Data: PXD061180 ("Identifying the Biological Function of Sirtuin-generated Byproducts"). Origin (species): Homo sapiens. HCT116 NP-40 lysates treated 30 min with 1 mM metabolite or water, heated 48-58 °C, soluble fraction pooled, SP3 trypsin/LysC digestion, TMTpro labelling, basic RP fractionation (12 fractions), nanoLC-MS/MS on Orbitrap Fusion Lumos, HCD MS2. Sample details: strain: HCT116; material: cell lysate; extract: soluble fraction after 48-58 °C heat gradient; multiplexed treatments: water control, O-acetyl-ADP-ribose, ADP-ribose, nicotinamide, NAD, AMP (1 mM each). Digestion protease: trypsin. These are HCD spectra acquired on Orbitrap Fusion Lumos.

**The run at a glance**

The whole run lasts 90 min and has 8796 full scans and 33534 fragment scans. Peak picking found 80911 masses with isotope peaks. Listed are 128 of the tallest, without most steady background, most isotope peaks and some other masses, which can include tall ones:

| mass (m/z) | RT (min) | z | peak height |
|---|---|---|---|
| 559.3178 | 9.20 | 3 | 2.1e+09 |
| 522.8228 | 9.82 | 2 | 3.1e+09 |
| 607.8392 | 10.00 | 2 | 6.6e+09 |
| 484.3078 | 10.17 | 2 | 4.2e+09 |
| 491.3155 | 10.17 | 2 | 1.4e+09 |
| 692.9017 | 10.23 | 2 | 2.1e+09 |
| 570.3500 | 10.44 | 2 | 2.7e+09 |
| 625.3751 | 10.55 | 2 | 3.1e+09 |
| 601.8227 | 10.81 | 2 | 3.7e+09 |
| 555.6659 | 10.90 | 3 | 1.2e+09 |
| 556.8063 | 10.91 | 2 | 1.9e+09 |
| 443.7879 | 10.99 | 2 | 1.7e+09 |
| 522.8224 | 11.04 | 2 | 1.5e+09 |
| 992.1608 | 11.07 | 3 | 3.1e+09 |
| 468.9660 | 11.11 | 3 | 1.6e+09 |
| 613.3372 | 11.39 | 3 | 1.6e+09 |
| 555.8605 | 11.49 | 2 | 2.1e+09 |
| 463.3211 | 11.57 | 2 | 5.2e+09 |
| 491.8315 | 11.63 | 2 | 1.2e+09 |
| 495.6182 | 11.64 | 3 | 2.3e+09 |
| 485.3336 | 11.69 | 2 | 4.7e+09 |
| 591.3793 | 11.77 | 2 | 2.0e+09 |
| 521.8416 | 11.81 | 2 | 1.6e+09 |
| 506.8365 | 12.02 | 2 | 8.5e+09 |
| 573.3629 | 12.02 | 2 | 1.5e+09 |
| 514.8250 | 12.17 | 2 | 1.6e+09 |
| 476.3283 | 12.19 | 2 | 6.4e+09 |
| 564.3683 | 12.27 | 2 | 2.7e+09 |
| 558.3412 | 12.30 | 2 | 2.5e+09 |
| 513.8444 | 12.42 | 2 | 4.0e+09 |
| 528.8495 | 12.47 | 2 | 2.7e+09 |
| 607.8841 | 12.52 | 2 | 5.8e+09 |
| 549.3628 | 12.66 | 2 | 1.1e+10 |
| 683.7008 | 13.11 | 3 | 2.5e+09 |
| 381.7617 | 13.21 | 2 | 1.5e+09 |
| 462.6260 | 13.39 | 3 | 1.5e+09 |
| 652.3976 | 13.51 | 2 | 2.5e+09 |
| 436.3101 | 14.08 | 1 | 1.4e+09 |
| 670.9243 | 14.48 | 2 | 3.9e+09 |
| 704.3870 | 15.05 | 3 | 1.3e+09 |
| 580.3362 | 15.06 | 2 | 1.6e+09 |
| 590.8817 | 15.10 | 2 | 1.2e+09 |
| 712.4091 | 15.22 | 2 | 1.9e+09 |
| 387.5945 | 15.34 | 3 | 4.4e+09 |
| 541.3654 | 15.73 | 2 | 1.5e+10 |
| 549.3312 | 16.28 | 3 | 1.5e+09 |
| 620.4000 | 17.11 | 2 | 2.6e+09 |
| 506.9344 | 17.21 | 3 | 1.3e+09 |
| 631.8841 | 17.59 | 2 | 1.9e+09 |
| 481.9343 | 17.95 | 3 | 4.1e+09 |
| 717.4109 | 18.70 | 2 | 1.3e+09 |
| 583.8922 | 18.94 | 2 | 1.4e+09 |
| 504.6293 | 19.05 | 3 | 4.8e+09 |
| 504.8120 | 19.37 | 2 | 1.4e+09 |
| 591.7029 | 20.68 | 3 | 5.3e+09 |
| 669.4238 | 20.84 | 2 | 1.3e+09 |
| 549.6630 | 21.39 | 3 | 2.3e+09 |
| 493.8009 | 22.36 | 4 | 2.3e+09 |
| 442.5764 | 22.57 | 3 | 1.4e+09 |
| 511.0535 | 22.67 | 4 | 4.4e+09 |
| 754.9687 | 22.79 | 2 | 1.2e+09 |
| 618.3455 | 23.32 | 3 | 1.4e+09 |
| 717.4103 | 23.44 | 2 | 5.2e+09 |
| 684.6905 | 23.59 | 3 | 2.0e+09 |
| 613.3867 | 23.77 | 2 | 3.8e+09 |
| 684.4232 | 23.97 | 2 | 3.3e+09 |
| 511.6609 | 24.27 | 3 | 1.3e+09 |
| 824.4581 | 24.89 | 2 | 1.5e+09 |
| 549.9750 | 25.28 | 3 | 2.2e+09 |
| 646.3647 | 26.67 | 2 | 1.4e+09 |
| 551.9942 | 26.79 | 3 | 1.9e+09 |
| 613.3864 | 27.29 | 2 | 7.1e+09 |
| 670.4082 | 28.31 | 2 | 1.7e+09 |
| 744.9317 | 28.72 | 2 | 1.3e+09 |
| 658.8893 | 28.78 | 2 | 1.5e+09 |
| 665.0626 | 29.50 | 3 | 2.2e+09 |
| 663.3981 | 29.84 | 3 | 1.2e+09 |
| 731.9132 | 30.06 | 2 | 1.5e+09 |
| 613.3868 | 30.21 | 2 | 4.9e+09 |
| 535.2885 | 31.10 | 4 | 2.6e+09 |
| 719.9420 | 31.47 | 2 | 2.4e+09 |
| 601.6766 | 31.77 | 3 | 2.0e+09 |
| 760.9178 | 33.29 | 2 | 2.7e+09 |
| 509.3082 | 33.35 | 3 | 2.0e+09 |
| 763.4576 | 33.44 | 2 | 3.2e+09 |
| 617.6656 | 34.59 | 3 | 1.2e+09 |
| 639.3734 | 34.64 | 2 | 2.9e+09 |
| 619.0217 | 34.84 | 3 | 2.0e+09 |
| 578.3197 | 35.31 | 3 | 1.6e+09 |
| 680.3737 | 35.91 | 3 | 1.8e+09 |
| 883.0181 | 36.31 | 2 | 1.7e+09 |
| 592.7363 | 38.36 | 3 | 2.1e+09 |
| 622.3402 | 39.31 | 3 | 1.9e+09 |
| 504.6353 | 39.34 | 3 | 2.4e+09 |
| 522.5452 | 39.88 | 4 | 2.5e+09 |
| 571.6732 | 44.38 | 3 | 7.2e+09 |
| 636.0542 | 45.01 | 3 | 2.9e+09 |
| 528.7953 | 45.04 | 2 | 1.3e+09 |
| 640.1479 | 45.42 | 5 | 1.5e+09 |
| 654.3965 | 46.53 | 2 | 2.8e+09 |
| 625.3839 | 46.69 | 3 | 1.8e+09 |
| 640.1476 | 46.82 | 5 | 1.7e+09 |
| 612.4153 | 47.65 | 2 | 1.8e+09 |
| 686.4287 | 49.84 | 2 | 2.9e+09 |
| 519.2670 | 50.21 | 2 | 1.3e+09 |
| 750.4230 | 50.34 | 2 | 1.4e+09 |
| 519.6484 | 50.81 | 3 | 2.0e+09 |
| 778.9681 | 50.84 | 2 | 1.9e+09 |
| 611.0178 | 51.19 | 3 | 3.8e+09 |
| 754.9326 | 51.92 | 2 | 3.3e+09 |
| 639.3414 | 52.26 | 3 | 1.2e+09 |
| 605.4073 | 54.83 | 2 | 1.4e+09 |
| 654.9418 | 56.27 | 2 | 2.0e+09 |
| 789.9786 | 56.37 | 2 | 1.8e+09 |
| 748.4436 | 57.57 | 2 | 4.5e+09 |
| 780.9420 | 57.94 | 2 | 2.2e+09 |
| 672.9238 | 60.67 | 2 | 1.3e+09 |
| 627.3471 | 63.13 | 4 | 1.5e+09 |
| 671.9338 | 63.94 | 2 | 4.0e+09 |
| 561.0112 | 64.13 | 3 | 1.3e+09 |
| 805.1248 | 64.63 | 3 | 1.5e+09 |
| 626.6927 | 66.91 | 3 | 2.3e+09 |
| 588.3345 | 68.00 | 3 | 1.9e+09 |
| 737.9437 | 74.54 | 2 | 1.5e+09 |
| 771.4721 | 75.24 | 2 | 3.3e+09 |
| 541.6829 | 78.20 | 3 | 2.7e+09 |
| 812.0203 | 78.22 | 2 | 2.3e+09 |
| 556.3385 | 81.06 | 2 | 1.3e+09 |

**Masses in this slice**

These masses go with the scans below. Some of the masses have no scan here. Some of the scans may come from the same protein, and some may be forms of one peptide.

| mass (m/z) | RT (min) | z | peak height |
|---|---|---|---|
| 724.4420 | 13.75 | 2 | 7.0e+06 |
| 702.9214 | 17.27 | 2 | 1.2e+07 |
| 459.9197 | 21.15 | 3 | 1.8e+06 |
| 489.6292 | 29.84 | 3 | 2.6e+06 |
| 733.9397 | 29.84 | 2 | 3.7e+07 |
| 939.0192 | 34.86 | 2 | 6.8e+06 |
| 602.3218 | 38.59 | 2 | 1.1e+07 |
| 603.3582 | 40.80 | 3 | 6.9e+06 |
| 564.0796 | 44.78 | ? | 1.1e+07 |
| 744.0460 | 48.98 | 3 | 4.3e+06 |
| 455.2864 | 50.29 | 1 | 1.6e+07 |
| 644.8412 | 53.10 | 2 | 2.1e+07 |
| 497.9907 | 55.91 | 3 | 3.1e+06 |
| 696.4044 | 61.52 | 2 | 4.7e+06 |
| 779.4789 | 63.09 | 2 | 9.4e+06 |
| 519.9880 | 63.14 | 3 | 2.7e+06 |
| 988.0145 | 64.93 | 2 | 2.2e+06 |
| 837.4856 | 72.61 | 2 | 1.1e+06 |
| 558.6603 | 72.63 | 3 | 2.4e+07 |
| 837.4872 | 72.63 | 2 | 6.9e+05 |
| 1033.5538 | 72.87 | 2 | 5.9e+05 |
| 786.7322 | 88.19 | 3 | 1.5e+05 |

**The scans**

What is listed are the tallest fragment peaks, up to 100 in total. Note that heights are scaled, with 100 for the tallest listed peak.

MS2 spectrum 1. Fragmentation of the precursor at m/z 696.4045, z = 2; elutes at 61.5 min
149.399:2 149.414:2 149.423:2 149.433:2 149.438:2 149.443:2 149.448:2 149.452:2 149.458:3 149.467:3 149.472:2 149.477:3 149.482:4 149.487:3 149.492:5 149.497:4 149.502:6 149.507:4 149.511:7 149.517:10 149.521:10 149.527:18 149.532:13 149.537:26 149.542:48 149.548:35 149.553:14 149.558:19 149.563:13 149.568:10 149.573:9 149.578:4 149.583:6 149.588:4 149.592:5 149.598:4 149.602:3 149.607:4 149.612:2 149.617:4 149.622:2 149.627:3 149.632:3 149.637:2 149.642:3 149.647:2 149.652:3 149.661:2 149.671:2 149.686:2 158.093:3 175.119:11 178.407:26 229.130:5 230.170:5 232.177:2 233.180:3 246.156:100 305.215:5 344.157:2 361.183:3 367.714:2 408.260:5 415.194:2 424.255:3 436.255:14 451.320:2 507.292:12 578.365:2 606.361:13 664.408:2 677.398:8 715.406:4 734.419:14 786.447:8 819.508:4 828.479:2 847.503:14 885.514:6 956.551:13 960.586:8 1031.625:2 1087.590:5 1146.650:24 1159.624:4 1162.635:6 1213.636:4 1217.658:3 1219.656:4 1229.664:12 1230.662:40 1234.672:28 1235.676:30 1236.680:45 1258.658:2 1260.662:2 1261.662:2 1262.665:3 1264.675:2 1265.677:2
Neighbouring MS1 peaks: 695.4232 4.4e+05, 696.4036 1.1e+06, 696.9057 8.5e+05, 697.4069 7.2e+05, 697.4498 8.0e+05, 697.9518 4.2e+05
Fragment matches: 175.119 is y1 +R | 246.156 is y2 +A | 361.183 is y3 +D | 715.406 is y7 | 786.447 is y8 +A | 885.514 is y9 +V | 956.551 is y10 +A | 436.255 is b1 +(+304.21)-M | 507.292 is b2 +A | 606.361 is b3 +V | 677.398 is b4 +A | 734.419 is b5 +G | 847.503 is b6 +L | 960.586 is b7 +L | 1031.625 is b8 +A | 1146.650 is b9 +D | 158.093 is y1-NH3 | 229.130 is y2-NH3 | 344.157 is y3-NH3 | 415.194 is y4-NH3 | 408.260 is a1 | 578.365 is a3 | 819.508 is a6 | 305.215 is tag ion
Leading candidate: (+304.21)-MAVAGLLADAR
Confidence: high, 99%
Source protein: Proteasome subunit alpha type-3 (PSMA3, P25788)

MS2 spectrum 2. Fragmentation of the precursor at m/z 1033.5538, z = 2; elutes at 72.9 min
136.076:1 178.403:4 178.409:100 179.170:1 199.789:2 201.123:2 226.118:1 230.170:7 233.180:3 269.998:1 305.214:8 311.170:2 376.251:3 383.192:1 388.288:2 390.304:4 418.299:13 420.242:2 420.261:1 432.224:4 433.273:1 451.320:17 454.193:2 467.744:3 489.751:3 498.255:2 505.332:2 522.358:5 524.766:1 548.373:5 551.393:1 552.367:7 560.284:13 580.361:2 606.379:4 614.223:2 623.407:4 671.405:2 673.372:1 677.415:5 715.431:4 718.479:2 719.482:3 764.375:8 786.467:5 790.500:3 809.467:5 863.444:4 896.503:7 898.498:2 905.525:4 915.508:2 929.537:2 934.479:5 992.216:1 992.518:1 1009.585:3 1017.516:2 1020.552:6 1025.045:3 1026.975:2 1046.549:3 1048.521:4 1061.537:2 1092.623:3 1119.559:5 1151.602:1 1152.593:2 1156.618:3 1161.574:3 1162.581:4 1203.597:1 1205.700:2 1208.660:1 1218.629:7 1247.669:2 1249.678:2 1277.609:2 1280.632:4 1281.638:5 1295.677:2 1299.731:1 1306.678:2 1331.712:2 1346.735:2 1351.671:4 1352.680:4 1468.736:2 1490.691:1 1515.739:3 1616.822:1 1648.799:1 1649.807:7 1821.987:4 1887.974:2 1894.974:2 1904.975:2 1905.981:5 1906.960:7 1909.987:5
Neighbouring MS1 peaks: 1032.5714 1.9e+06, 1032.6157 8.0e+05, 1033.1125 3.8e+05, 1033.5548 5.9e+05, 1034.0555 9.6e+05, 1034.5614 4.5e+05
Fragment matches: 451.320 is y1 +K(+304.21) | 552.367 is y2 +T | 715.431 is y3 +Y | 786.467 is y4 +A | 915.508 is y5 +E | 1046.549 is y6 +M | 1161.574 is y7 +D | 1648.799 is y12 | 418.299 is b1 +(+304.21)-I | 505.332 is b2 +S | 606.379 is b3 +T | 677.415 is b4 +A | 790.500 is b5 +I | 905.525 is b6 +D | 1020.552 is b7 +D | 1151.602 is b8 +M | 1280.632 is b9 +E | 1351.671 is b10 +A | 390.304 is a1 | 1025.045 is precursor-NH3(2+) | 136.076 is Y immonium | 305.214 is tag ion | 1162.581 is y7 iso1 | 1281.638 is b9 iso1 | 1352.680 is b10 iso1
Leading candidate: (+304.21)-ISTAIDDMEAYTK(+304.21)
Confidence: high, 99%
Source protein: Deoxynucleoside triphosphate triphosphohydrolase SAMHD1 (SAMHD1, Q9Y3Z3)

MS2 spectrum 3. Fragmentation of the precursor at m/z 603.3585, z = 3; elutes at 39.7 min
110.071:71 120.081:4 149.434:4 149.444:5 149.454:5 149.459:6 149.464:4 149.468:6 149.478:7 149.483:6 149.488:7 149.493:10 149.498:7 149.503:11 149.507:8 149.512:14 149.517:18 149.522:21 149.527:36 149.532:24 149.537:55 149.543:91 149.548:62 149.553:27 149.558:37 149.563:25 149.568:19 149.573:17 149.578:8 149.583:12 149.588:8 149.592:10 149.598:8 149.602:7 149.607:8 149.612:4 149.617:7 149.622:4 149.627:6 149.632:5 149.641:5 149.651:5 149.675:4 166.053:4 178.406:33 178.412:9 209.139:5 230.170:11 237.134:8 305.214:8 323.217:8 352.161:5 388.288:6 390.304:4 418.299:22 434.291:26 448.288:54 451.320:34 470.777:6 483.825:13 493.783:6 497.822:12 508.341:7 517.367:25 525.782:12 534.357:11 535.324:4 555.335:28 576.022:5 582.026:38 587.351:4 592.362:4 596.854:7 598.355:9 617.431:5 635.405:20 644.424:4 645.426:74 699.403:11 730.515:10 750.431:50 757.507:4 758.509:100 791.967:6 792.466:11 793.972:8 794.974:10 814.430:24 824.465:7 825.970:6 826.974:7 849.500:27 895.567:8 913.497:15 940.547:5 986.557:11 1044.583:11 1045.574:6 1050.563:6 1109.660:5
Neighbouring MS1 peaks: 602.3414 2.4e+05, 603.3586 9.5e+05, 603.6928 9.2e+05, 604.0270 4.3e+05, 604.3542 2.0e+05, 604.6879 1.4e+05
Fragment matches: 451.320 is y1 +K(+304.21) | 598.355 is y2 +M(+15.99) | 699.403 is y3 +T | 814.430 is y4 +D | 913.497 is y5 +V | 1050.563 is y6 +H | 525.782 is y6(2+) | 418.299 is b1 +(+304.21)-L | 517.367 is b2 +V | 645.426 is b3 +Q | 758.509 is b4 +I | 895.567 is b5 +H | 448.288 is b5(2+) | 497.822 is b6(2+) +V | 1109.660 is b7 +D | 555.335 is b7(2+) | 434.291 is y1-NH3 | 534.357 is y2-CH4SO | 635.405 is y3-CH4SO | 750.431 is y4-CH4SO | 849.500 is y5-CH4SO | 986.557 is y6-CH4SO | 493.783 is y6-CH4SO(2+) | 596.854 is b8-H2O(2+) | 390.304 is a1 | 617.431 is a3 | 730.515 is a4 | 582.026 is precursor-CH4SO(3+) | 352.161 is internal-HVD | 110.071 is H immonium | 305.214 is tag ion
Leading candidate: (+304.21)-LVQIHVDTM(+15.99)K(+304.21)
Confidence: high, 99%
Source protein: Deoxynucleoside triphosphate triphosphohydrolase SAMHD1 (SAMHD1, Q9Y3Z3)

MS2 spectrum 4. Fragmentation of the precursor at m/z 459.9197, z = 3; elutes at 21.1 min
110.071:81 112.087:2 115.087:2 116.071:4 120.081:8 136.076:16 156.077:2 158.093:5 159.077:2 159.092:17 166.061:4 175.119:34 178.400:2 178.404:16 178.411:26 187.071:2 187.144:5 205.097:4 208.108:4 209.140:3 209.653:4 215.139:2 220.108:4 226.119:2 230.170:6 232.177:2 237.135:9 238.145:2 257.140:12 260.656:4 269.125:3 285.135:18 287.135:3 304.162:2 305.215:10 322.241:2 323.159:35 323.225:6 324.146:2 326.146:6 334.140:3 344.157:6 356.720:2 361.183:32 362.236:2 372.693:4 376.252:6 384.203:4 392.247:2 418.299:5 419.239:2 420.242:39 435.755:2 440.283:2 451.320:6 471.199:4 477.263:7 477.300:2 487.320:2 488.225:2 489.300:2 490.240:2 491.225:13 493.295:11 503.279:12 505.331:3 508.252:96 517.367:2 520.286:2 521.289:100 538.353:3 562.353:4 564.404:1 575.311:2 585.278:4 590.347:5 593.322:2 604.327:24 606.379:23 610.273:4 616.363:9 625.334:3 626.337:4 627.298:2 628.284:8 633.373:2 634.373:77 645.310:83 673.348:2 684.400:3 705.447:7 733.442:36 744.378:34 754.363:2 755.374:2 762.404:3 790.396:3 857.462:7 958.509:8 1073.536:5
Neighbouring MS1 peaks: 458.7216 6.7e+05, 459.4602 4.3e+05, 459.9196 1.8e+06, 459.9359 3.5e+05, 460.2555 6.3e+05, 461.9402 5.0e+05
Fragment matches: 175.119 is y1 +R | 304.162 is y2 +E | 361.183 is y3 +G | 508.252 is y4 +F | 645.310 is y5 +H | 323.159 is y5(2+) | 744.378 is y6 +V | 372.693 is y6(2+) | 857.462 is y7 +I | 958.509 is y8 +T | 420.242 is b1 +(+304.21)-D | 521.289 is b2 +T | 634.373 is b3 +I | 733.442 is b4 +V | 435.755 is b5(2+) +H | 158.093 is y1-NH3 | 287.135 is y2-NH3 | 344.157 is y3-NH3 | 490.240 is y4-H2O | 491.225 is y4-NH3 | 627.298 is y5-H2O | 628.284 is y5-NH3 | 503.279 is b2-H2O | 616.363 is b3-H2O | 392.247 is a1 | 493.295 is a2 | 606.379 is a3 | 705.447 is a4 | 159.077 is internal-GE-CO | 187.071 is internal-GE | 187.144 is internal-TI-CO | 205.097 is internal-FG | 209.140 is internal-VH-CO | 215.139 is internal-TI | 237.135 is internal-VH | 257.140 is internal-HF-CO | 285.135 is internal-HF | 334.140 is internal-FGE | 384.203 is internal-VHF | 471.199 is internal-HFGE | 110.071 is H immonium | 112.087 is R-NH3 immonium | 120.081 is F immonium | 305.215 is tag ion
Leading candidate: (+304.21)-DTIVHFGER
Confidence: high, 99%
Source protein: NAD-dependent protein deacetylase sirtuin-7 (SIRT7, Q9NRC8)

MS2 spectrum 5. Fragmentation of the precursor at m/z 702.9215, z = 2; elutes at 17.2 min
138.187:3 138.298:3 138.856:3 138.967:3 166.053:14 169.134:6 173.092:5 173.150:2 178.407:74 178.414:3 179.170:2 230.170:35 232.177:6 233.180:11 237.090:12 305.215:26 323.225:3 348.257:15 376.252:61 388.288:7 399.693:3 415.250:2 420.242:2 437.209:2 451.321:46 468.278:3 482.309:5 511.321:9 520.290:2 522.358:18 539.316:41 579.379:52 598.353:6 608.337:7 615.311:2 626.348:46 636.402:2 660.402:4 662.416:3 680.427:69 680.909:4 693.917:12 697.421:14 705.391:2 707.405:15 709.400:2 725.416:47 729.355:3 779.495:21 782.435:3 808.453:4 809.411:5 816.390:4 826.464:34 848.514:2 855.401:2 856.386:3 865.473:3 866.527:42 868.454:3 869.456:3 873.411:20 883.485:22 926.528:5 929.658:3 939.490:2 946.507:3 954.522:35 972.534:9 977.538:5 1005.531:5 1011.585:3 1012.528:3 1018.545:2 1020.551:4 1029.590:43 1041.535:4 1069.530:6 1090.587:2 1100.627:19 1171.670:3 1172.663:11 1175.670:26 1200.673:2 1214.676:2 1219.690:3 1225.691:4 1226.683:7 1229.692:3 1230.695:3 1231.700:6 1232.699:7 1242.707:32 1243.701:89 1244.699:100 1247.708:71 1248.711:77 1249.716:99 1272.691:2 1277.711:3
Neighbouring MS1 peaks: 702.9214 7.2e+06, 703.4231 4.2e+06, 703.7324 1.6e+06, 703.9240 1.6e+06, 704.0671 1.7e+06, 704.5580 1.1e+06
Fragment matches: 451.321 is y1 +K(+304.21) | 522.358 is y2 +A | 579.379 is y3 +G | 680.427 is y4 +T | 779.495 is y5 +V | 866.527 is y6 +S | 1029.590 is y7 +Y | 376.252 is b1 +(+304.21)-A | 539.316 is b2 +Y | 626.348 is b3 +S | 725.416 is b4 +V | 826.464 is b5 +T | 883.485 is b6 +G | 954.522 is b7 +A | 662.416 is y4-H2O | 848.514 is y6-H2O | 1011.585 is y7-H2O | 608.337 is b3-H2O | 707.405 is b4-H2O | 808.453 is b5-H2O | 865.473 is b6-H2O | 348.257 is a1 | 511.321 is a2 | 598.353 is a3 | 697.421 is a4 | 926.528 is a7 | 693.917 is precursor-H2O(2+) | 305.215 is tag ion
Leading candidate: (+304.21)-AYSVTGAK(+304.21)
Confidence: high, 99%
Source protein: Calpain-1 catalytic subunit (CAPN1, P07384)

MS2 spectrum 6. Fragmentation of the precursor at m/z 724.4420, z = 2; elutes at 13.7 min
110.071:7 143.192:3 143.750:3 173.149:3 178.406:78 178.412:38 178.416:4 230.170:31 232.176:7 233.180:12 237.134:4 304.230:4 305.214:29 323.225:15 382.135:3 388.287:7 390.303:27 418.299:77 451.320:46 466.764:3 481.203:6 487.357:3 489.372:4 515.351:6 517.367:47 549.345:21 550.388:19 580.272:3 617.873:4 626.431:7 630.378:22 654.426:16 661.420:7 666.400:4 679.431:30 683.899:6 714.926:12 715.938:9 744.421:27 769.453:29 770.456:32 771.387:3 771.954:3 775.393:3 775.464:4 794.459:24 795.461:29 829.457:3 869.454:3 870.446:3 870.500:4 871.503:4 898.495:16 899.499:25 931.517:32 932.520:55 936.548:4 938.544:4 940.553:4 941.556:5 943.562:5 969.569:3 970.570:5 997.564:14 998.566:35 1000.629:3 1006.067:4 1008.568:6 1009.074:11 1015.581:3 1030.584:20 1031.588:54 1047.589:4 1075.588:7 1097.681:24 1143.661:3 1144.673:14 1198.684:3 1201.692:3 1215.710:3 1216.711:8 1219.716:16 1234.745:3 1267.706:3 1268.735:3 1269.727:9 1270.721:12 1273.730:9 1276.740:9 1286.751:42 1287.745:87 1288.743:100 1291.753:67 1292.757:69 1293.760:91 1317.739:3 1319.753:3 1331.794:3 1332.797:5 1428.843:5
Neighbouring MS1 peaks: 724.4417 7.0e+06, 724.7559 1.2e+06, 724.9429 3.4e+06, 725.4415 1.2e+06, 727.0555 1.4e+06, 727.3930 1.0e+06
Fragment matches: 451.320 is y1 +K(+304.21) | 550.388 is y2 +V | 679.431 is y3 +E | 794.459 is y4 +D | 931.517 is y5 +H | 1030.584 is y6 +V | 418.299 is b1 +(+304.21)-I | 517.367 is b2 +V | 654.426 is b3 +H | 769.453 is b4 +D | 898.495 is b5 +E | 997.564 is b6 +V | 661.420 is y3-H2O | 390.303 is a1 | 489.372 is a2 | 626.431 is a3 | 870.500 is a5 | 969.569 is a6 | 382.135 is internal-HDE | 481.203 is internal-VHDE | 110.071 is H immonium | 305.214 is tag ion
Leading candidate: (+304.21)-IVHDEVK(+304.21)
Confidence: high, 99%
Source protein: Proteasome subunit alpha type-3 (PSMA3, P25788)

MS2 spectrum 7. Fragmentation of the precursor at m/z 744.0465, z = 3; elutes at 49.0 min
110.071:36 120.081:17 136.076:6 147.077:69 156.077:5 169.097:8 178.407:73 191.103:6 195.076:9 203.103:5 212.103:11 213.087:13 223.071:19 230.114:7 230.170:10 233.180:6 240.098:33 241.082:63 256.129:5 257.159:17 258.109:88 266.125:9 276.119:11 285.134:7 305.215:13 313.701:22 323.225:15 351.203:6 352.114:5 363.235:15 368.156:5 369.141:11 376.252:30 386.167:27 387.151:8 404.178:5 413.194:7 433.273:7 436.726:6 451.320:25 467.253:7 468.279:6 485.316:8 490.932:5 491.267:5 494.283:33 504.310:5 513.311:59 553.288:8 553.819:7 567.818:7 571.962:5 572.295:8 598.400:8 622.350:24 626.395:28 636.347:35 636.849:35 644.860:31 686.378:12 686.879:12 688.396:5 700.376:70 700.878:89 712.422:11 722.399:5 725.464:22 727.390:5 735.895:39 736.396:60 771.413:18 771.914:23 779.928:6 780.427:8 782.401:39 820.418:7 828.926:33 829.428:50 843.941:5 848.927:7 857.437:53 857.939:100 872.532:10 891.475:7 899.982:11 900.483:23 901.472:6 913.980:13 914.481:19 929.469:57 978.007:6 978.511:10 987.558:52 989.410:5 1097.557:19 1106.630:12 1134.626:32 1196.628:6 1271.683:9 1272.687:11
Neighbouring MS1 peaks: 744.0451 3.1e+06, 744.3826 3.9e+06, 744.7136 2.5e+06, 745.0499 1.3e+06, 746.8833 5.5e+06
Fragment matches: 147.077 is y1 +Q | 276.119 is y2 +E | 404.178 is y3 +Q | 376.252 is b1 +(+304.21)-A | 513.311 is b2 +H | 257.159 is b2(2+) | 626.395 is b3 +I | 313.701 is b3(2+) | 725.464 is b4 +V | 363.235 is b4(2+) | 872.532 is b5 +F | 987.558 is b6 +D | 494.283 is b6(2+) | 1134.626 is b7 +F | 567.818 is b7(2+) | 1271.683 is b8 +H | 636.347 is b8(2+) | 700.376 is b9(2+) +Q | 735.895 is b10(2+) +A | 771.413 is b11(2+) +A | 828.926 is b12(2+) +D | 857.437 is b13(2+) +G | 913.980 is b14(2+) +I | 978.007 is b15(2+) +Q | 258.109 is y2-H2O | 386.167 is y3-H2O | 387.151 is y3-NH3 | 820.418 is b12-NH3(2+) | 848.927 is b13-NH3(2+) | 485.316 is a2 | 598.400 is a3 | 1106.630 is a7 | 266.125 is internal-HQ | 285.134 is internal-FH | 413.194 is internal-FHQ | 110.071 is H immonium | 120.081 is F immonium | 305.215 is tag ion | 636.849 is b8(2+) iso1 | 700.878 is b9(2+) iso1 | 736.396 is b10(2+) iso1 | 771.914 is b11(2+) iso1 | 829.428 is b12(2+) iso1 | 857.939 is b13(2+) iso1 | 914.481 is b14(2+) iso1 | 978.511 is b15(2+) iso1 | 1272.687 is b8 iso1
Leading candidate: (+304.21)-AHIVFDFHQAADGIQEQ
Confidence: high, 99%
Source protein: Adenylosuccinate synthetase isozyme 2 (ADSS2, P30520)

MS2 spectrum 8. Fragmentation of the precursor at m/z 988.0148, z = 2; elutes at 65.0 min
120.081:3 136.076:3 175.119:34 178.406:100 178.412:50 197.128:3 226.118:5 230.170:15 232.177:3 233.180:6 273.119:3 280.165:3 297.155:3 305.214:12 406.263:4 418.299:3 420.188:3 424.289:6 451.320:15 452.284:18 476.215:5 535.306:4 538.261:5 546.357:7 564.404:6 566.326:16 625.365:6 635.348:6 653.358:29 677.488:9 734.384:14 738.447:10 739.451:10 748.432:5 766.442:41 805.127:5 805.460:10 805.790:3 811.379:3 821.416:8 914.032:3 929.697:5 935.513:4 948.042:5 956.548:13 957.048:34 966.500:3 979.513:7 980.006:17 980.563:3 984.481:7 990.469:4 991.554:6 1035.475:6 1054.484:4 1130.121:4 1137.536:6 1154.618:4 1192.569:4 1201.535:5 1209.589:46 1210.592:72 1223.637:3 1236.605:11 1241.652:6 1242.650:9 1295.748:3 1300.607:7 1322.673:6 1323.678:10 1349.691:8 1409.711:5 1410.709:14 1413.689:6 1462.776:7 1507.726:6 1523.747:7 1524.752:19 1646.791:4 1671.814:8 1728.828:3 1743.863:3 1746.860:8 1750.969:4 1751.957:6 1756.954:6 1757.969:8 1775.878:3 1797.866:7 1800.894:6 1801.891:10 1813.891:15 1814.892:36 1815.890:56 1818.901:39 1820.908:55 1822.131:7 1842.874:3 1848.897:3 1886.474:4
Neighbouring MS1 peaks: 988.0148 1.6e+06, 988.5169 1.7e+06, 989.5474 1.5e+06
Fragment matches: 175.119 is y1 +R | 538.261 is y4 +TFD | 734.384 is y6 +PV | 821.416 is y7 +S | 984.481 is y8 +Y | 1209.589 is y10 +PQ | 1322.673 is y11 +L | 1409.711 is y12 +S | 1523.747 is y13 +N | 452.284 is b1 +(+304.21)-F | 566.326 is b2 +N | 653.358 is b3 +S | 766.442 is b4 +L | 991.554 is b6 +PQ | 1154.618 is b7 +Y | 1241.652 is b8 +S | 273.119 is y2-NH3 | 420.188 is y3-NH3 | 1192.569 is y10-NH3 | 635.348 is b3-H2O | 748.432 is b4-H2O | 1223.637 is b8-H2O | 424.289 is a1 | 625.365 is a3 | 738.447 is a4 | 476.215 is internal-PQYS | 120.081 is F immonium | 136.076 is Y immonium | 305.214 is tag ion | 1242.650 is b8 iso1 | 1323.678 is y11 iso1
Leading candidate: (+304.21)-FNSLPQYSPVTFDR
Confidence: high, 99%
Source protein: HMG box transcription factor BBX (BBX, Q8WY36)

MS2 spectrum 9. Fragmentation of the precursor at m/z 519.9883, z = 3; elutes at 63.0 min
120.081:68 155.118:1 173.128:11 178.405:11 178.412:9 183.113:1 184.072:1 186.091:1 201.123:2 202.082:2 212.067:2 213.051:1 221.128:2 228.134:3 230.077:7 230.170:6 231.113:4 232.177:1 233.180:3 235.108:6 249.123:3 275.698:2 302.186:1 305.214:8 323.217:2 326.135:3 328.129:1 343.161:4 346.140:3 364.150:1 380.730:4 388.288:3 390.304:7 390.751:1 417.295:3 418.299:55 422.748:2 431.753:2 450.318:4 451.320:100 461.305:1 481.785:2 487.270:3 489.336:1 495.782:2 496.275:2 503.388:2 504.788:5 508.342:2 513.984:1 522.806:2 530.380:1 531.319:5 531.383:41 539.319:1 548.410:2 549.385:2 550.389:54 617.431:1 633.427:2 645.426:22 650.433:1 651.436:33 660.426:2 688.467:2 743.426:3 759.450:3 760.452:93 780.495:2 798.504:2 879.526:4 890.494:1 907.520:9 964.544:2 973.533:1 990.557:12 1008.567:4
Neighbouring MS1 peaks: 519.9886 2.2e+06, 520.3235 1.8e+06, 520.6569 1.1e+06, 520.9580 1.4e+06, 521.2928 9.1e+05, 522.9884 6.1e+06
Fragment matches: 451.320 is y1 +K(+304.21) | 550.389 is y2 +V | 275.698 is y2(2+) | 651.436 is y3 +T | 798.504 is y4 +F | 418.299 is b1 +(+304.21)-L | 531.383 is b2 +I | 645.426 is b3 +N | 760.452 is b4 +D | 907.520 is b5 +F | 1008.567 is b6 +T | 633.427 is y3-H2O | 780.495 is y4-H2O | 390.751 is y4-H2O(2+) | 743.426 is b4-NH3 | 890.494 is b5-NH3 | 990.557 is b6-H2O | 390.304 is a1 | 503.388 is a2 | 617.431 is a3 | 879.526 is a5 | 513.984 is precursor-H2O(3+) | 173.128 is internal-TV-CO | 183.113 is internal-TV-H2O | 201.123 is internal-TV | 202.082 is internal-ND-CO | 221.128 is internal-FT-CO | 228.134 is internal-IN | 230.077 is internal-ND | 231.113 is internal-FT-H2O | 249.123 is internal-FT | 343.161 is internal-IND | 346.140 is internal-DFT-H2O | 364.150 is internal-DFT | 120.081 is F immonium | 305.214 is tag ion
Leading candidate: (+304.21)-LINDFTVK(+304.21)
Confidence: high, 99%
Source protein: C-terminal-binding protein 1 (CTBP1, Q13363)

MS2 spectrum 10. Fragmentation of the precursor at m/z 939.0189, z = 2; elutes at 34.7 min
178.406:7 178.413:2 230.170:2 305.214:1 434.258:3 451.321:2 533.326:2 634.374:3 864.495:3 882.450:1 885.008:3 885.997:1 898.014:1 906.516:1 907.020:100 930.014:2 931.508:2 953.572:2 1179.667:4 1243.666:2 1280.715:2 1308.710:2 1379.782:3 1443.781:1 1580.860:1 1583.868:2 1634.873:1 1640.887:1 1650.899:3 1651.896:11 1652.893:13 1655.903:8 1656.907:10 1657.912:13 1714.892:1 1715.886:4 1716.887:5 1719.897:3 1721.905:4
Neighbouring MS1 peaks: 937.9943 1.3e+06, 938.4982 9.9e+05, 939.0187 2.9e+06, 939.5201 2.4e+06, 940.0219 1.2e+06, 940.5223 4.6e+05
Fragment matches: 451.321 is y1 +K(+304.21) | 1243.666 is y8 | 1443.781 is y10 +VT | 434.258 is b1 +(+304.21)-E | 533.326 is b2 +V | 634.374 is b3 +T | 882.450 is b5 +PE(+21.98) | 1179.667 is y8-CH4SO | 1280.715 is y9-CH4SO | 1379.782 is y10-CH4SO | 907.020 is precursor-CH4SO(2+) | 930.014 is precursor-H2O(2+) | 305.214 is tag ion
Leading candidate: (+304.21)-EVTPEGLQM(+15.99)VK(+304.21) with a sodium ion in place of a proton (+21.982 Da) (unlocalised)
Confidence: low, 40%
Source protein: Bifunctional phosphoribosylaminoimidazole carboxylase/phosphoribosylaminoimidazole succinocarboxamide synthetase (PAICS, P22234), if the peptide is right

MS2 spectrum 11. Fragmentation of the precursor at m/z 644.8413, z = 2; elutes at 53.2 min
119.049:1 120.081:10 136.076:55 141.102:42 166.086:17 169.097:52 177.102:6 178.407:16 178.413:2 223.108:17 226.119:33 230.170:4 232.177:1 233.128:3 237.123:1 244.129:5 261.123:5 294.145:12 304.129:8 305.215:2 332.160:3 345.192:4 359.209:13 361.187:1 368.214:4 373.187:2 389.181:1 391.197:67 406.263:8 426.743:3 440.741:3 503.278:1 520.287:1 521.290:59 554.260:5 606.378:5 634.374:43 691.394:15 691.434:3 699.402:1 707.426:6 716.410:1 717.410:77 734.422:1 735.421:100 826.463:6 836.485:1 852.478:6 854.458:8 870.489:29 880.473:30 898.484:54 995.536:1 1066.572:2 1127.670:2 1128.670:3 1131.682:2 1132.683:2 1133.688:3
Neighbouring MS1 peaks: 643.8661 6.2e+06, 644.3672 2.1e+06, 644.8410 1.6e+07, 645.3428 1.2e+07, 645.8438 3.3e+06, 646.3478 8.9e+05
Fragment matches: 166.086 is y1 +F | 223.108 is y2 +G | 294.145 is y3 +A | 391.197 is y4 +P | 554.260 is y5 +Y | 406.263 is b1 +(+304.21)-T | 521.290 is b2 +D | 634.374 is b3 +I | 735.421 is b4 +T | 898.484 is b5 +Y | 995.536 is b6 +P | 1066.572 is b7 +A | 373.187 is y4-H2O | 503.278 is b2-H2O | 717.410 is b4-H2O | 880.473 is b5-H2O | 606.378 is a3 | 707.426 is a4 | 870.489 is a5 | 141.102 is internal-PA-CO | 169.097 is internal-PA | 226.119 is internal-PAG | 233.128 is internal-YP-CO | 261.123 is internal-YP | 332.160 is internal-YPA | 389.181 is internal-YPAG | 120.081 is F immonium | 136.076 is Y immonium | 305.215 is tag ion
Leading candidate: (+304.21)-TDITYPAGF
Confidence: high, 99%
Source protein: Small ribosomal subunit protein eS4, X isoform (RPS4X, P62701)

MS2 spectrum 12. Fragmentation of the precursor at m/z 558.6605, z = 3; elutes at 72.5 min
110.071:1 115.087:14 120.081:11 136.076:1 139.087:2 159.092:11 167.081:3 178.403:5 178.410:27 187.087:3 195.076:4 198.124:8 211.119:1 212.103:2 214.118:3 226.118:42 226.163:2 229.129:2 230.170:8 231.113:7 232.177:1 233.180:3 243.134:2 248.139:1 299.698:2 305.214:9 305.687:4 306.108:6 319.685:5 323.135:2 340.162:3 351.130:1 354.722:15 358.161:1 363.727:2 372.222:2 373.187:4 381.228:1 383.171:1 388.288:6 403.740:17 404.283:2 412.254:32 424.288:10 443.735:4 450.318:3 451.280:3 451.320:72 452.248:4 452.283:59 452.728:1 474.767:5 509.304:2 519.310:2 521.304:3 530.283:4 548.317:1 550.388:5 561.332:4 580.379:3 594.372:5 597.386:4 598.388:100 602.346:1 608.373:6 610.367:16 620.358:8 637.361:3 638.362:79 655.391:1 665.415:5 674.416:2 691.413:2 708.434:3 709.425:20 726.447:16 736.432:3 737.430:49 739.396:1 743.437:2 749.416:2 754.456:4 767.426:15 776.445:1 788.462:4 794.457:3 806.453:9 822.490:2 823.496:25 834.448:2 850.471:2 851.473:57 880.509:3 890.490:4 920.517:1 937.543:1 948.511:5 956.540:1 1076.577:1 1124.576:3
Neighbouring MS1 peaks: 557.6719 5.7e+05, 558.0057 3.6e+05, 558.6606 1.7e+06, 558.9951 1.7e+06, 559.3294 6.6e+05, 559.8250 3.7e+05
Fragment matches: 451.320 is y1 +K(+304.21) | 226.163 is y1(2+) | 598.388 is y2 +F | 299.698 is y2(2+) | 726.447 is y3 +Q | 363.727 is y3(2+) | 823.496 is y4 +P | 412.254 is y4(2+) | 937.543 is y5 +N | 452.283 is b1 +(+304.21)-F | 638.362 is b2 +W | 737.430 is b3 +V | 851.473 is b4 +N | 1076.577 is b6 +PQ | 580.379 is y2-H2O | 708.434 is y3-H2O | 403.740 is y4-NH3(2+) | 920.517 is y5-NH3 | 620.358 is b2-H2O | 834.448 is b4-NH3 | 424.288 is a1 | 610.367 is a2 | 198.124 is internal-PQ-CO | 212.103 is internal-NP | 214.118 is internal-VN | 226.118 is internal-PQ | 340.162 is internal-NPQ | 373.187 is internal-PQF | 120.081 is F immonium | 159.092 is W immonium | 305.214 is tag ion
Leading candidate: (+304.21)-FWVNPQFK(+304.21)
Confidence: high, 99%
Source protein: Calpain-1 catalytic subunit (CAPN1, P07384)

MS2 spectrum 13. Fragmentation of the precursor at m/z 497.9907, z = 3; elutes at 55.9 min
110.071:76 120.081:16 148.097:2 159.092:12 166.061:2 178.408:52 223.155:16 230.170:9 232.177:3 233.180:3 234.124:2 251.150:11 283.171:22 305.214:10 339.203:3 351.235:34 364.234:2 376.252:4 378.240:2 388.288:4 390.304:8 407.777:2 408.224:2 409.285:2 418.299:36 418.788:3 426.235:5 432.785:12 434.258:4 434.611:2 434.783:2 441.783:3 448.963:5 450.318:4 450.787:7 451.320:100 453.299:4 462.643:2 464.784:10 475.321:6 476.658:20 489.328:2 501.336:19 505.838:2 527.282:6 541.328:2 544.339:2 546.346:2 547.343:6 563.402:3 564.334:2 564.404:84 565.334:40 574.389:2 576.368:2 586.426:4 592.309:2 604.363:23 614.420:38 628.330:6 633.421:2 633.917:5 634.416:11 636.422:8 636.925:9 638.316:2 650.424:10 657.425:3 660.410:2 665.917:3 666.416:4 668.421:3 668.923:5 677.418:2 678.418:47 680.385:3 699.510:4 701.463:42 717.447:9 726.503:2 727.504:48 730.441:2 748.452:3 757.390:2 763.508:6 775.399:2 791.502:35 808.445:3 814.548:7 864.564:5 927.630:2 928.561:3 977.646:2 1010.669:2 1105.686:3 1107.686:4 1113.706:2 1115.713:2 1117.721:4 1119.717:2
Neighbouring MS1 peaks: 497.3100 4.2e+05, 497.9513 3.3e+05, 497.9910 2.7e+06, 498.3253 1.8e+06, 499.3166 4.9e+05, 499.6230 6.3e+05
Fragment matches: 451.320 is y1 +K(+304.21) | 564.404 is y2 +I | 701.463 is y3 +H | 351.235 is y3(2+) | 814.548 is y4 +L | 407.777 is y4(2+) | 927.630 is y5 +L | 418.299 is b1 +(+304.21)-L | 565.334 is b2 +M(+15.99) | 678.418 is b3 +L | 791.502 is b4 +L | 928.561 is b5 +H | 464.784 is b5(2+) | 1010.669 is y6-CH4SO | 501.336 is b2-CH4SO | 614.420 is b3-CH4SO | 660.410 is b3-H2O | 727.504 is b4-CH4SO | 864.564 is b5-CH4SO | 977.646 is b6-CH4SO | 390.304 is a1 | 650.424 is a3 | 763.508 is a4 | 476.658 is precursor-CH4SO(3+) | 223.155 is internal-LH-CO | 251.150 is internal-LH | 364.234 is internal-LLH | 110.071 is H immonium | 305.214 is tag ion
Leading candidate: (+304.21)-LM(+15.99)LLHIK(+304.21)
Confidence: high, 99%
Source protein: 1-acyl-sn-glycerol-3-phosphate acyltransferase alpha (AGPAT1, Q99943)

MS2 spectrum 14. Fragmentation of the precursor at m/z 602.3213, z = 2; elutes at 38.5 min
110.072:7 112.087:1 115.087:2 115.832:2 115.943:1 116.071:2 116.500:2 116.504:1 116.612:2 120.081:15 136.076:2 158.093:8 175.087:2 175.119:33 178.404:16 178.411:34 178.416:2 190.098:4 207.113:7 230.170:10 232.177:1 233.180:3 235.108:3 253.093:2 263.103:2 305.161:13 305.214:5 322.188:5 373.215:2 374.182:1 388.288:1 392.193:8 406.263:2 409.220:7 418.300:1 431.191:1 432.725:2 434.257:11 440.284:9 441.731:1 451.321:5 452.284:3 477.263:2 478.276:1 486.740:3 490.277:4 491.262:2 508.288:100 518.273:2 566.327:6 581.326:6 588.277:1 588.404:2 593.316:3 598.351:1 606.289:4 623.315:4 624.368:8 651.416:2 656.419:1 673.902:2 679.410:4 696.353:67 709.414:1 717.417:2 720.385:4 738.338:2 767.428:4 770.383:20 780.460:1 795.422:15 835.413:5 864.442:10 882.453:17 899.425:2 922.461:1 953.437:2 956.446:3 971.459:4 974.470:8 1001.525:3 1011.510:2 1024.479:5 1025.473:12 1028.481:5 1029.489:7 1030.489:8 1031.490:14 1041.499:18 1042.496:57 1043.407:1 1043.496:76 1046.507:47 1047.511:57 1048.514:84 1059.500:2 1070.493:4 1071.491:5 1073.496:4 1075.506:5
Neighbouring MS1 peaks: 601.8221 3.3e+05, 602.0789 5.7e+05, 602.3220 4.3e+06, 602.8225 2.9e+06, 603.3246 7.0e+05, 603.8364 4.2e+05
Fragment matches: 175.119 is y1 +R | 322.188 is y2 +F | 409.220 is y3 +S | 508.288 is y4 +V | 623.315 is y5 +D | 770.383 is y6 +F | 434.257 is b1 +(+304.21)-E | 581.326 is b2 +F | 696.353 is b3 +D | 795.422 is b4 +V | 882.453 is b5 +S | 158.093 is y1-NH3 | 305.161 is y2-NH3 | 392.193 is y3-NH3 | 490.277 is y4-H2O | 491.262 is y4-NH3 | 606.289 is y5-NH3 | 864.442 is b5-H2O | 1011.510 is b6-H2O | 406.263 is a1 | 767.428 is a4 | 593.316 is precursor-H2O(2+) | 112.087 is R-NH3 immonium | 120.081 is F immonium | 305.214 is tag ion
Leading candidate: (+304.21)-EFDVSFR
Confidence: high, 99%
Source protein: Zinc finger CCHC domain-containing protein 3 (ZCCHC3, Q9NUD5)

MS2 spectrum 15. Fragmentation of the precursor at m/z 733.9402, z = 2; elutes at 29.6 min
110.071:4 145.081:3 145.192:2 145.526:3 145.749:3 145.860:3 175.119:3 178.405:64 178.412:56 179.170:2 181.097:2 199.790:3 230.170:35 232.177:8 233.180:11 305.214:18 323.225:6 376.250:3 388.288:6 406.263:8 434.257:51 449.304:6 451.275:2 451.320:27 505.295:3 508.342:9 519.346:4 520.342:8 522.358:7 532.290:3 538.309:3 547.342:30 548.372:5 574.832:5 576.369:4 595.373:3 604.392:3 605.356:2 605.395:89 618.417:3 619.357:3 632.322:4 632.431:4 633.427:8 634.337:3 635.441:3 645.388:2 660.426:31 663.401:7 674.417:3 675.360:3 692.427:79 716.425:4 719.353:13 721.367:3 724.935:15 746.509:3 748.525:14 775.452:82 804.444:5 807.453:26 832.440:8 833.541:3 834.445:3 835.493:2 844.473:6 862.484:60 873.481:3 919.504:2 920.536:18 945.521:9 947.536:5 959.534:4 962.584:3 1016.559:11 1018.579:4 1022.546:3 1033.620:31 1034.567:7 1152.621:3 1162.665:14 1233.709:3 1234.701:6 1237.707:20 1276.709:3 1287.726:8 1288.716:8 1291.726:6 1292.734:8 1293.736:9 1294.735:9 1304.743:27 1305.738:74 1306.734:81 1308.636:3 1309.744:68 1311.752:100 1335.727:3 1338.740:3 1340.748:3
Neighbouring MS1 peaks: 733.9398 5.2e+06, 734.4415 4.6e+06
Fragment matches: 451.320 is y1 +K(+304.21) | 508.342 is y2 +G | 605.395 is y3 +P | 692.427 is y4 +S | 807.453 is y5 +D | 920.536 is y6 +L | 1033.620 is y7 +L | 434.257 is b1 +(+304.21)-E | 547.342 is b2 +L | 660.426 is b3 +L | 775.452 is b4 +D | 862.484 is b5 +S | 959.534 is b6 +P | 1016.559 is b7 +G | 674.417 is y4-H2O | 844.473 is b5-H2O | 406.263 is a1 | 519.346 is a2 | 632.431 is a3 | 724.935 is precursor-H2O(2+) | 305.214 is tag ion
Leading candidate: (+304.21)-ELLDSPGK(+304.21)
Confidence: high, 99%
Source protein: Bifunctional phosphoribosylaminoimidazole carboxylase/phosphoribosylaminoimidazole succinocarboxamide synthetase (PAICS, P22234)

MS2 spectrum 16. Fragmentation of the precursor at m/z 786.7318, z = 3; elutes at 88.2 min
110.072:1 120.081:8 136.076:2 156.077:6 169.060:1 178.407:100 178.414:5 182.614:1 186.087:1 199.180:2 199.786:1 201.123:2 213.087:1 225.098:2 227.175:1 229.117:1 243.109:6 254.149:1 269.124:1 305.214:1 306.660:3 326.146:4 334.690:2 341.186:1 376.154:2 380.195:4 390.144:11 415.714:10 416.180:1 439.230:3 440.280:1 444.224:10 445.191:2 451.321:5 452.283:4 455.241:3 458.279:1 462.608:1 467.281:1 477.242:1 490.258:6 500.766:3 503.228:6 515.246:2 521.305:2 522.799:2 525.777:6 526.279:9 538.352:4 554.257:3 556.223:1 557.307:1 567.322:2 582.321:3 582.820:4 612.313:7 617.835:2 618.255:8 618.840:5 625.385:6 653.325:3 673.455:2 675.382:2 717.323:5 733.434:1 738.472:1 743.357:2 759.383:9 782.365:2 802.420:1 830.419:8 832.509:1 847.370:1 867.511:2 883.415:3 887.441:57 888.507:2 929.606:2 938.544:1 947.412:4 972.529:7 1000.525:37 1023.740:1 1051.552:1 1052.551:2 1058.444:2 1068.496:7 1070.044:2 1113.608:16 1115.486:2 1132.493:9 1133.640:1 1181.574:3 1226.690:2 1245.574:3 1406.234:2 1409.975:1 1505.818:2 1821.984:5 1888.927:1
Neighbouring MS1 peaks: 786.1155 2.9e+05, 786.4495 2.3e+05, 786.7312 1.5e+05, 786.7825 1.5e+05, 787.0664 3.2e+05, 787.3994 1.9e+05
Fragment matches: 156.077 is y1 +H | 243.109 is y2 +S | 390.144 is y3 +M(+15.99) | 503.228 is y4 +I | 618.255 is y5 +D | 717.323 is y6 +V | 947.412 is y8 +TE | 1132.493 is y10 +GQ | 1245.574 is y11 +I | 452.283 is b1 +(+304.21)-F | 612.313 is b2 +C(+57.02) | 759.383 is b3 +F | 830.419 is b4 +A | 887.441 is b5 +G | 1000.525 is b6 +L | 1113.608 is b7 +L | 1226.690 is b8 +I | 225.098 is y2-H2O | 326.146 is y3-CH4SO | 439.230 is y4-CH4SO | 554.257 is y5-CH4SO | 653.325 is y6-CH4SO | 782.365 is y7-CH4SO | 883.415 is y8-CH4SO | 1058.444 is y9-NH3 | 1068.496 is y10-CH4SO | 1181.574 is y11-CH4SO | 802.420 is a4 | 972.529 is a6 | 186.087 is internal-GQ | 199.180 is internal-LL-CO | 201.123 is internal-EV-CO | 227.175 is internal-LL | 229.117 is internal-EV | 376.154 is internal-DIM(+15.99) | 416.180 is internal-GQTE | 445.191 is internal-TEVD | 110.072 is H immonium | 120.081 is F immonium | 305.214 is tag ion
Leading candidate: (+304.21)-FC(+57.02)FAGLLIGQTEVDIM(+15.99)SH
Confidence: high, 99%
Source protein: Bifunctional phosphoribosylaminoimidazole carboxylase/phosphoribosylaminoimidazole succinocarboxamide synthetase (PAICS, P22234)

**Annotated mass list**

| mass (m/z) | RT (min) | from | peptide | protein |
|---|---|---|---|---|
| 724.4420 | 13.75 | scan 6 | (+304.21)-IVHDEVK(+304.21) | PSMA3 |
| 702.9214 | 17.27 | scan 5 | (+304.21)-AYSVTGAK(+304.21) | CAPN1 |
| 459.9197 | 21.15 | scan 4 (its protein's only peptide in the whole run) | (+304.21)-DTIVHFGER | SIRT7 (rests on one peptide) |
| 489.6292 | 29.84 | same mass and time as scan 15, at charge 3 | (+304.21)-ELLDSPGK(+304.21) | PAICS |
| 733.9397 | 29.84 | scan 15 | (+304.21)-ELLDSPGK(+304.21) | PAICS |
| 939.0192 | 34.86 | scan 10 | (+304.21)-EVTPEGLQM(+15.99)VK(+304.21) with a sodium ion in place of a proton (+21.982 Da) (unlocalised) (only a guess) | PAICS, if the peptide is right |
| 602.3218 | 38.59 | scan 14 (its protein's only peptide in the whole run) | (+304.21)-EFDVSFR | ZCCHC3 (rests on one peptide) |
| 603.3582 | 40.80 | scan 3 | (+304.21)-LVQIHVDTM(+15.99)K(+304.21) | SAMHD1 |
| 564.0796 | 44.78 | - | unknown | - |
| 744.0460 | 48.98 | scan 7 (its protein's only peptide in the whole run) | (+304.21)-AHIVFDFHQAADGIQEQ | ADSS2 (rests on one peptide) |
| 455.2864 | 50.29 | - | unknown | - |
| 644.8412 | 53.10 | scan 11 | (+304.21)-TDITYPAGF | RPS4X |
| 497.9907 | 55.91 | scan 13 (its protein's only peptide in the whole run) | (+304.21)-LM(+15.99)LLHIK(+304.21) | AGPAT1 (rests on one peptide) |
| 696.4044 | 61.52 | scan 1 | (+304.21)-MAVAGLLADAR | PSMA3 |
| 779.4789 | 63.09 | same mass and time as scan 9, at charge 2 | (+304.21)-LINDFTVK(+304.21) | CTBP1 |
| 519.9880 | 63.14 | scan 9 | (+304.21)-LINDFTVK(+304.21) | CTBP1 |
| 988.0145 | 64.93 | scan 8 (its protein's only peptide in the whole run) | (+304.21)-FNSLPQYSPVTFDR | BBX (rests on one peptide) |
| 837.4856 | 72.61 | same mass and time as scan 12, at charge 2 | (+304.21)-FWVNPQFK(+304.21) | CAPN1 |
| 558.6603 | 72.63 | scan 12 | (+304.21)-FWVNPQFK(+304.21) | CAPN1 |
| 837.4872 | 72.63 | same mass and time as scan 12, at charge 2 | (+304.21)-FWVNPQFK(+304.21) | CAPN1 |
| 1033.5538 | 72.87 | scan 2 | (+304.21)-ISTAIDDMEAYTK(+304.21) | SAMHD1 |
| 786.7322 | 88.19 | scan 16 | (+304.21)-FC(+57.02)FAGLLIGQTEVDIM(+15.99)SH | PAICS |

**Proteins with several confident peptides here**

- Scans 1 and 6: 2 peptides of Proteasome subunit alpha type-3 (PSMA3, P25788). These scans cover residues 76-86 and 200-206 of its 255 residues.
- Scans 2 and 3: 2 peptides of Deoxynucleoside triphosphate triphosphohydrolase SAMHD1 (SAMHD1, Q9Y3Z3). These scans cover residues 107-116 and 409-421 of its 626 residues.
- Scans 5 and 12: 2 peptides of Calpain-1 catalytic subunit (CAPN1, P07384). These scans cover residues 273-280 and 391-398 of its 714 residues.
- Scans 15 and 16: 2 peptides of Bifunctional phosphoribosylaminoimidazole carboxylase/phosphoribosylaminoimidazole succinocarboxamide synthetase (PAICS, P22234). These scans cover residues 23-30 and 150-167 of its 425 residues. Scan 10 may belong here too.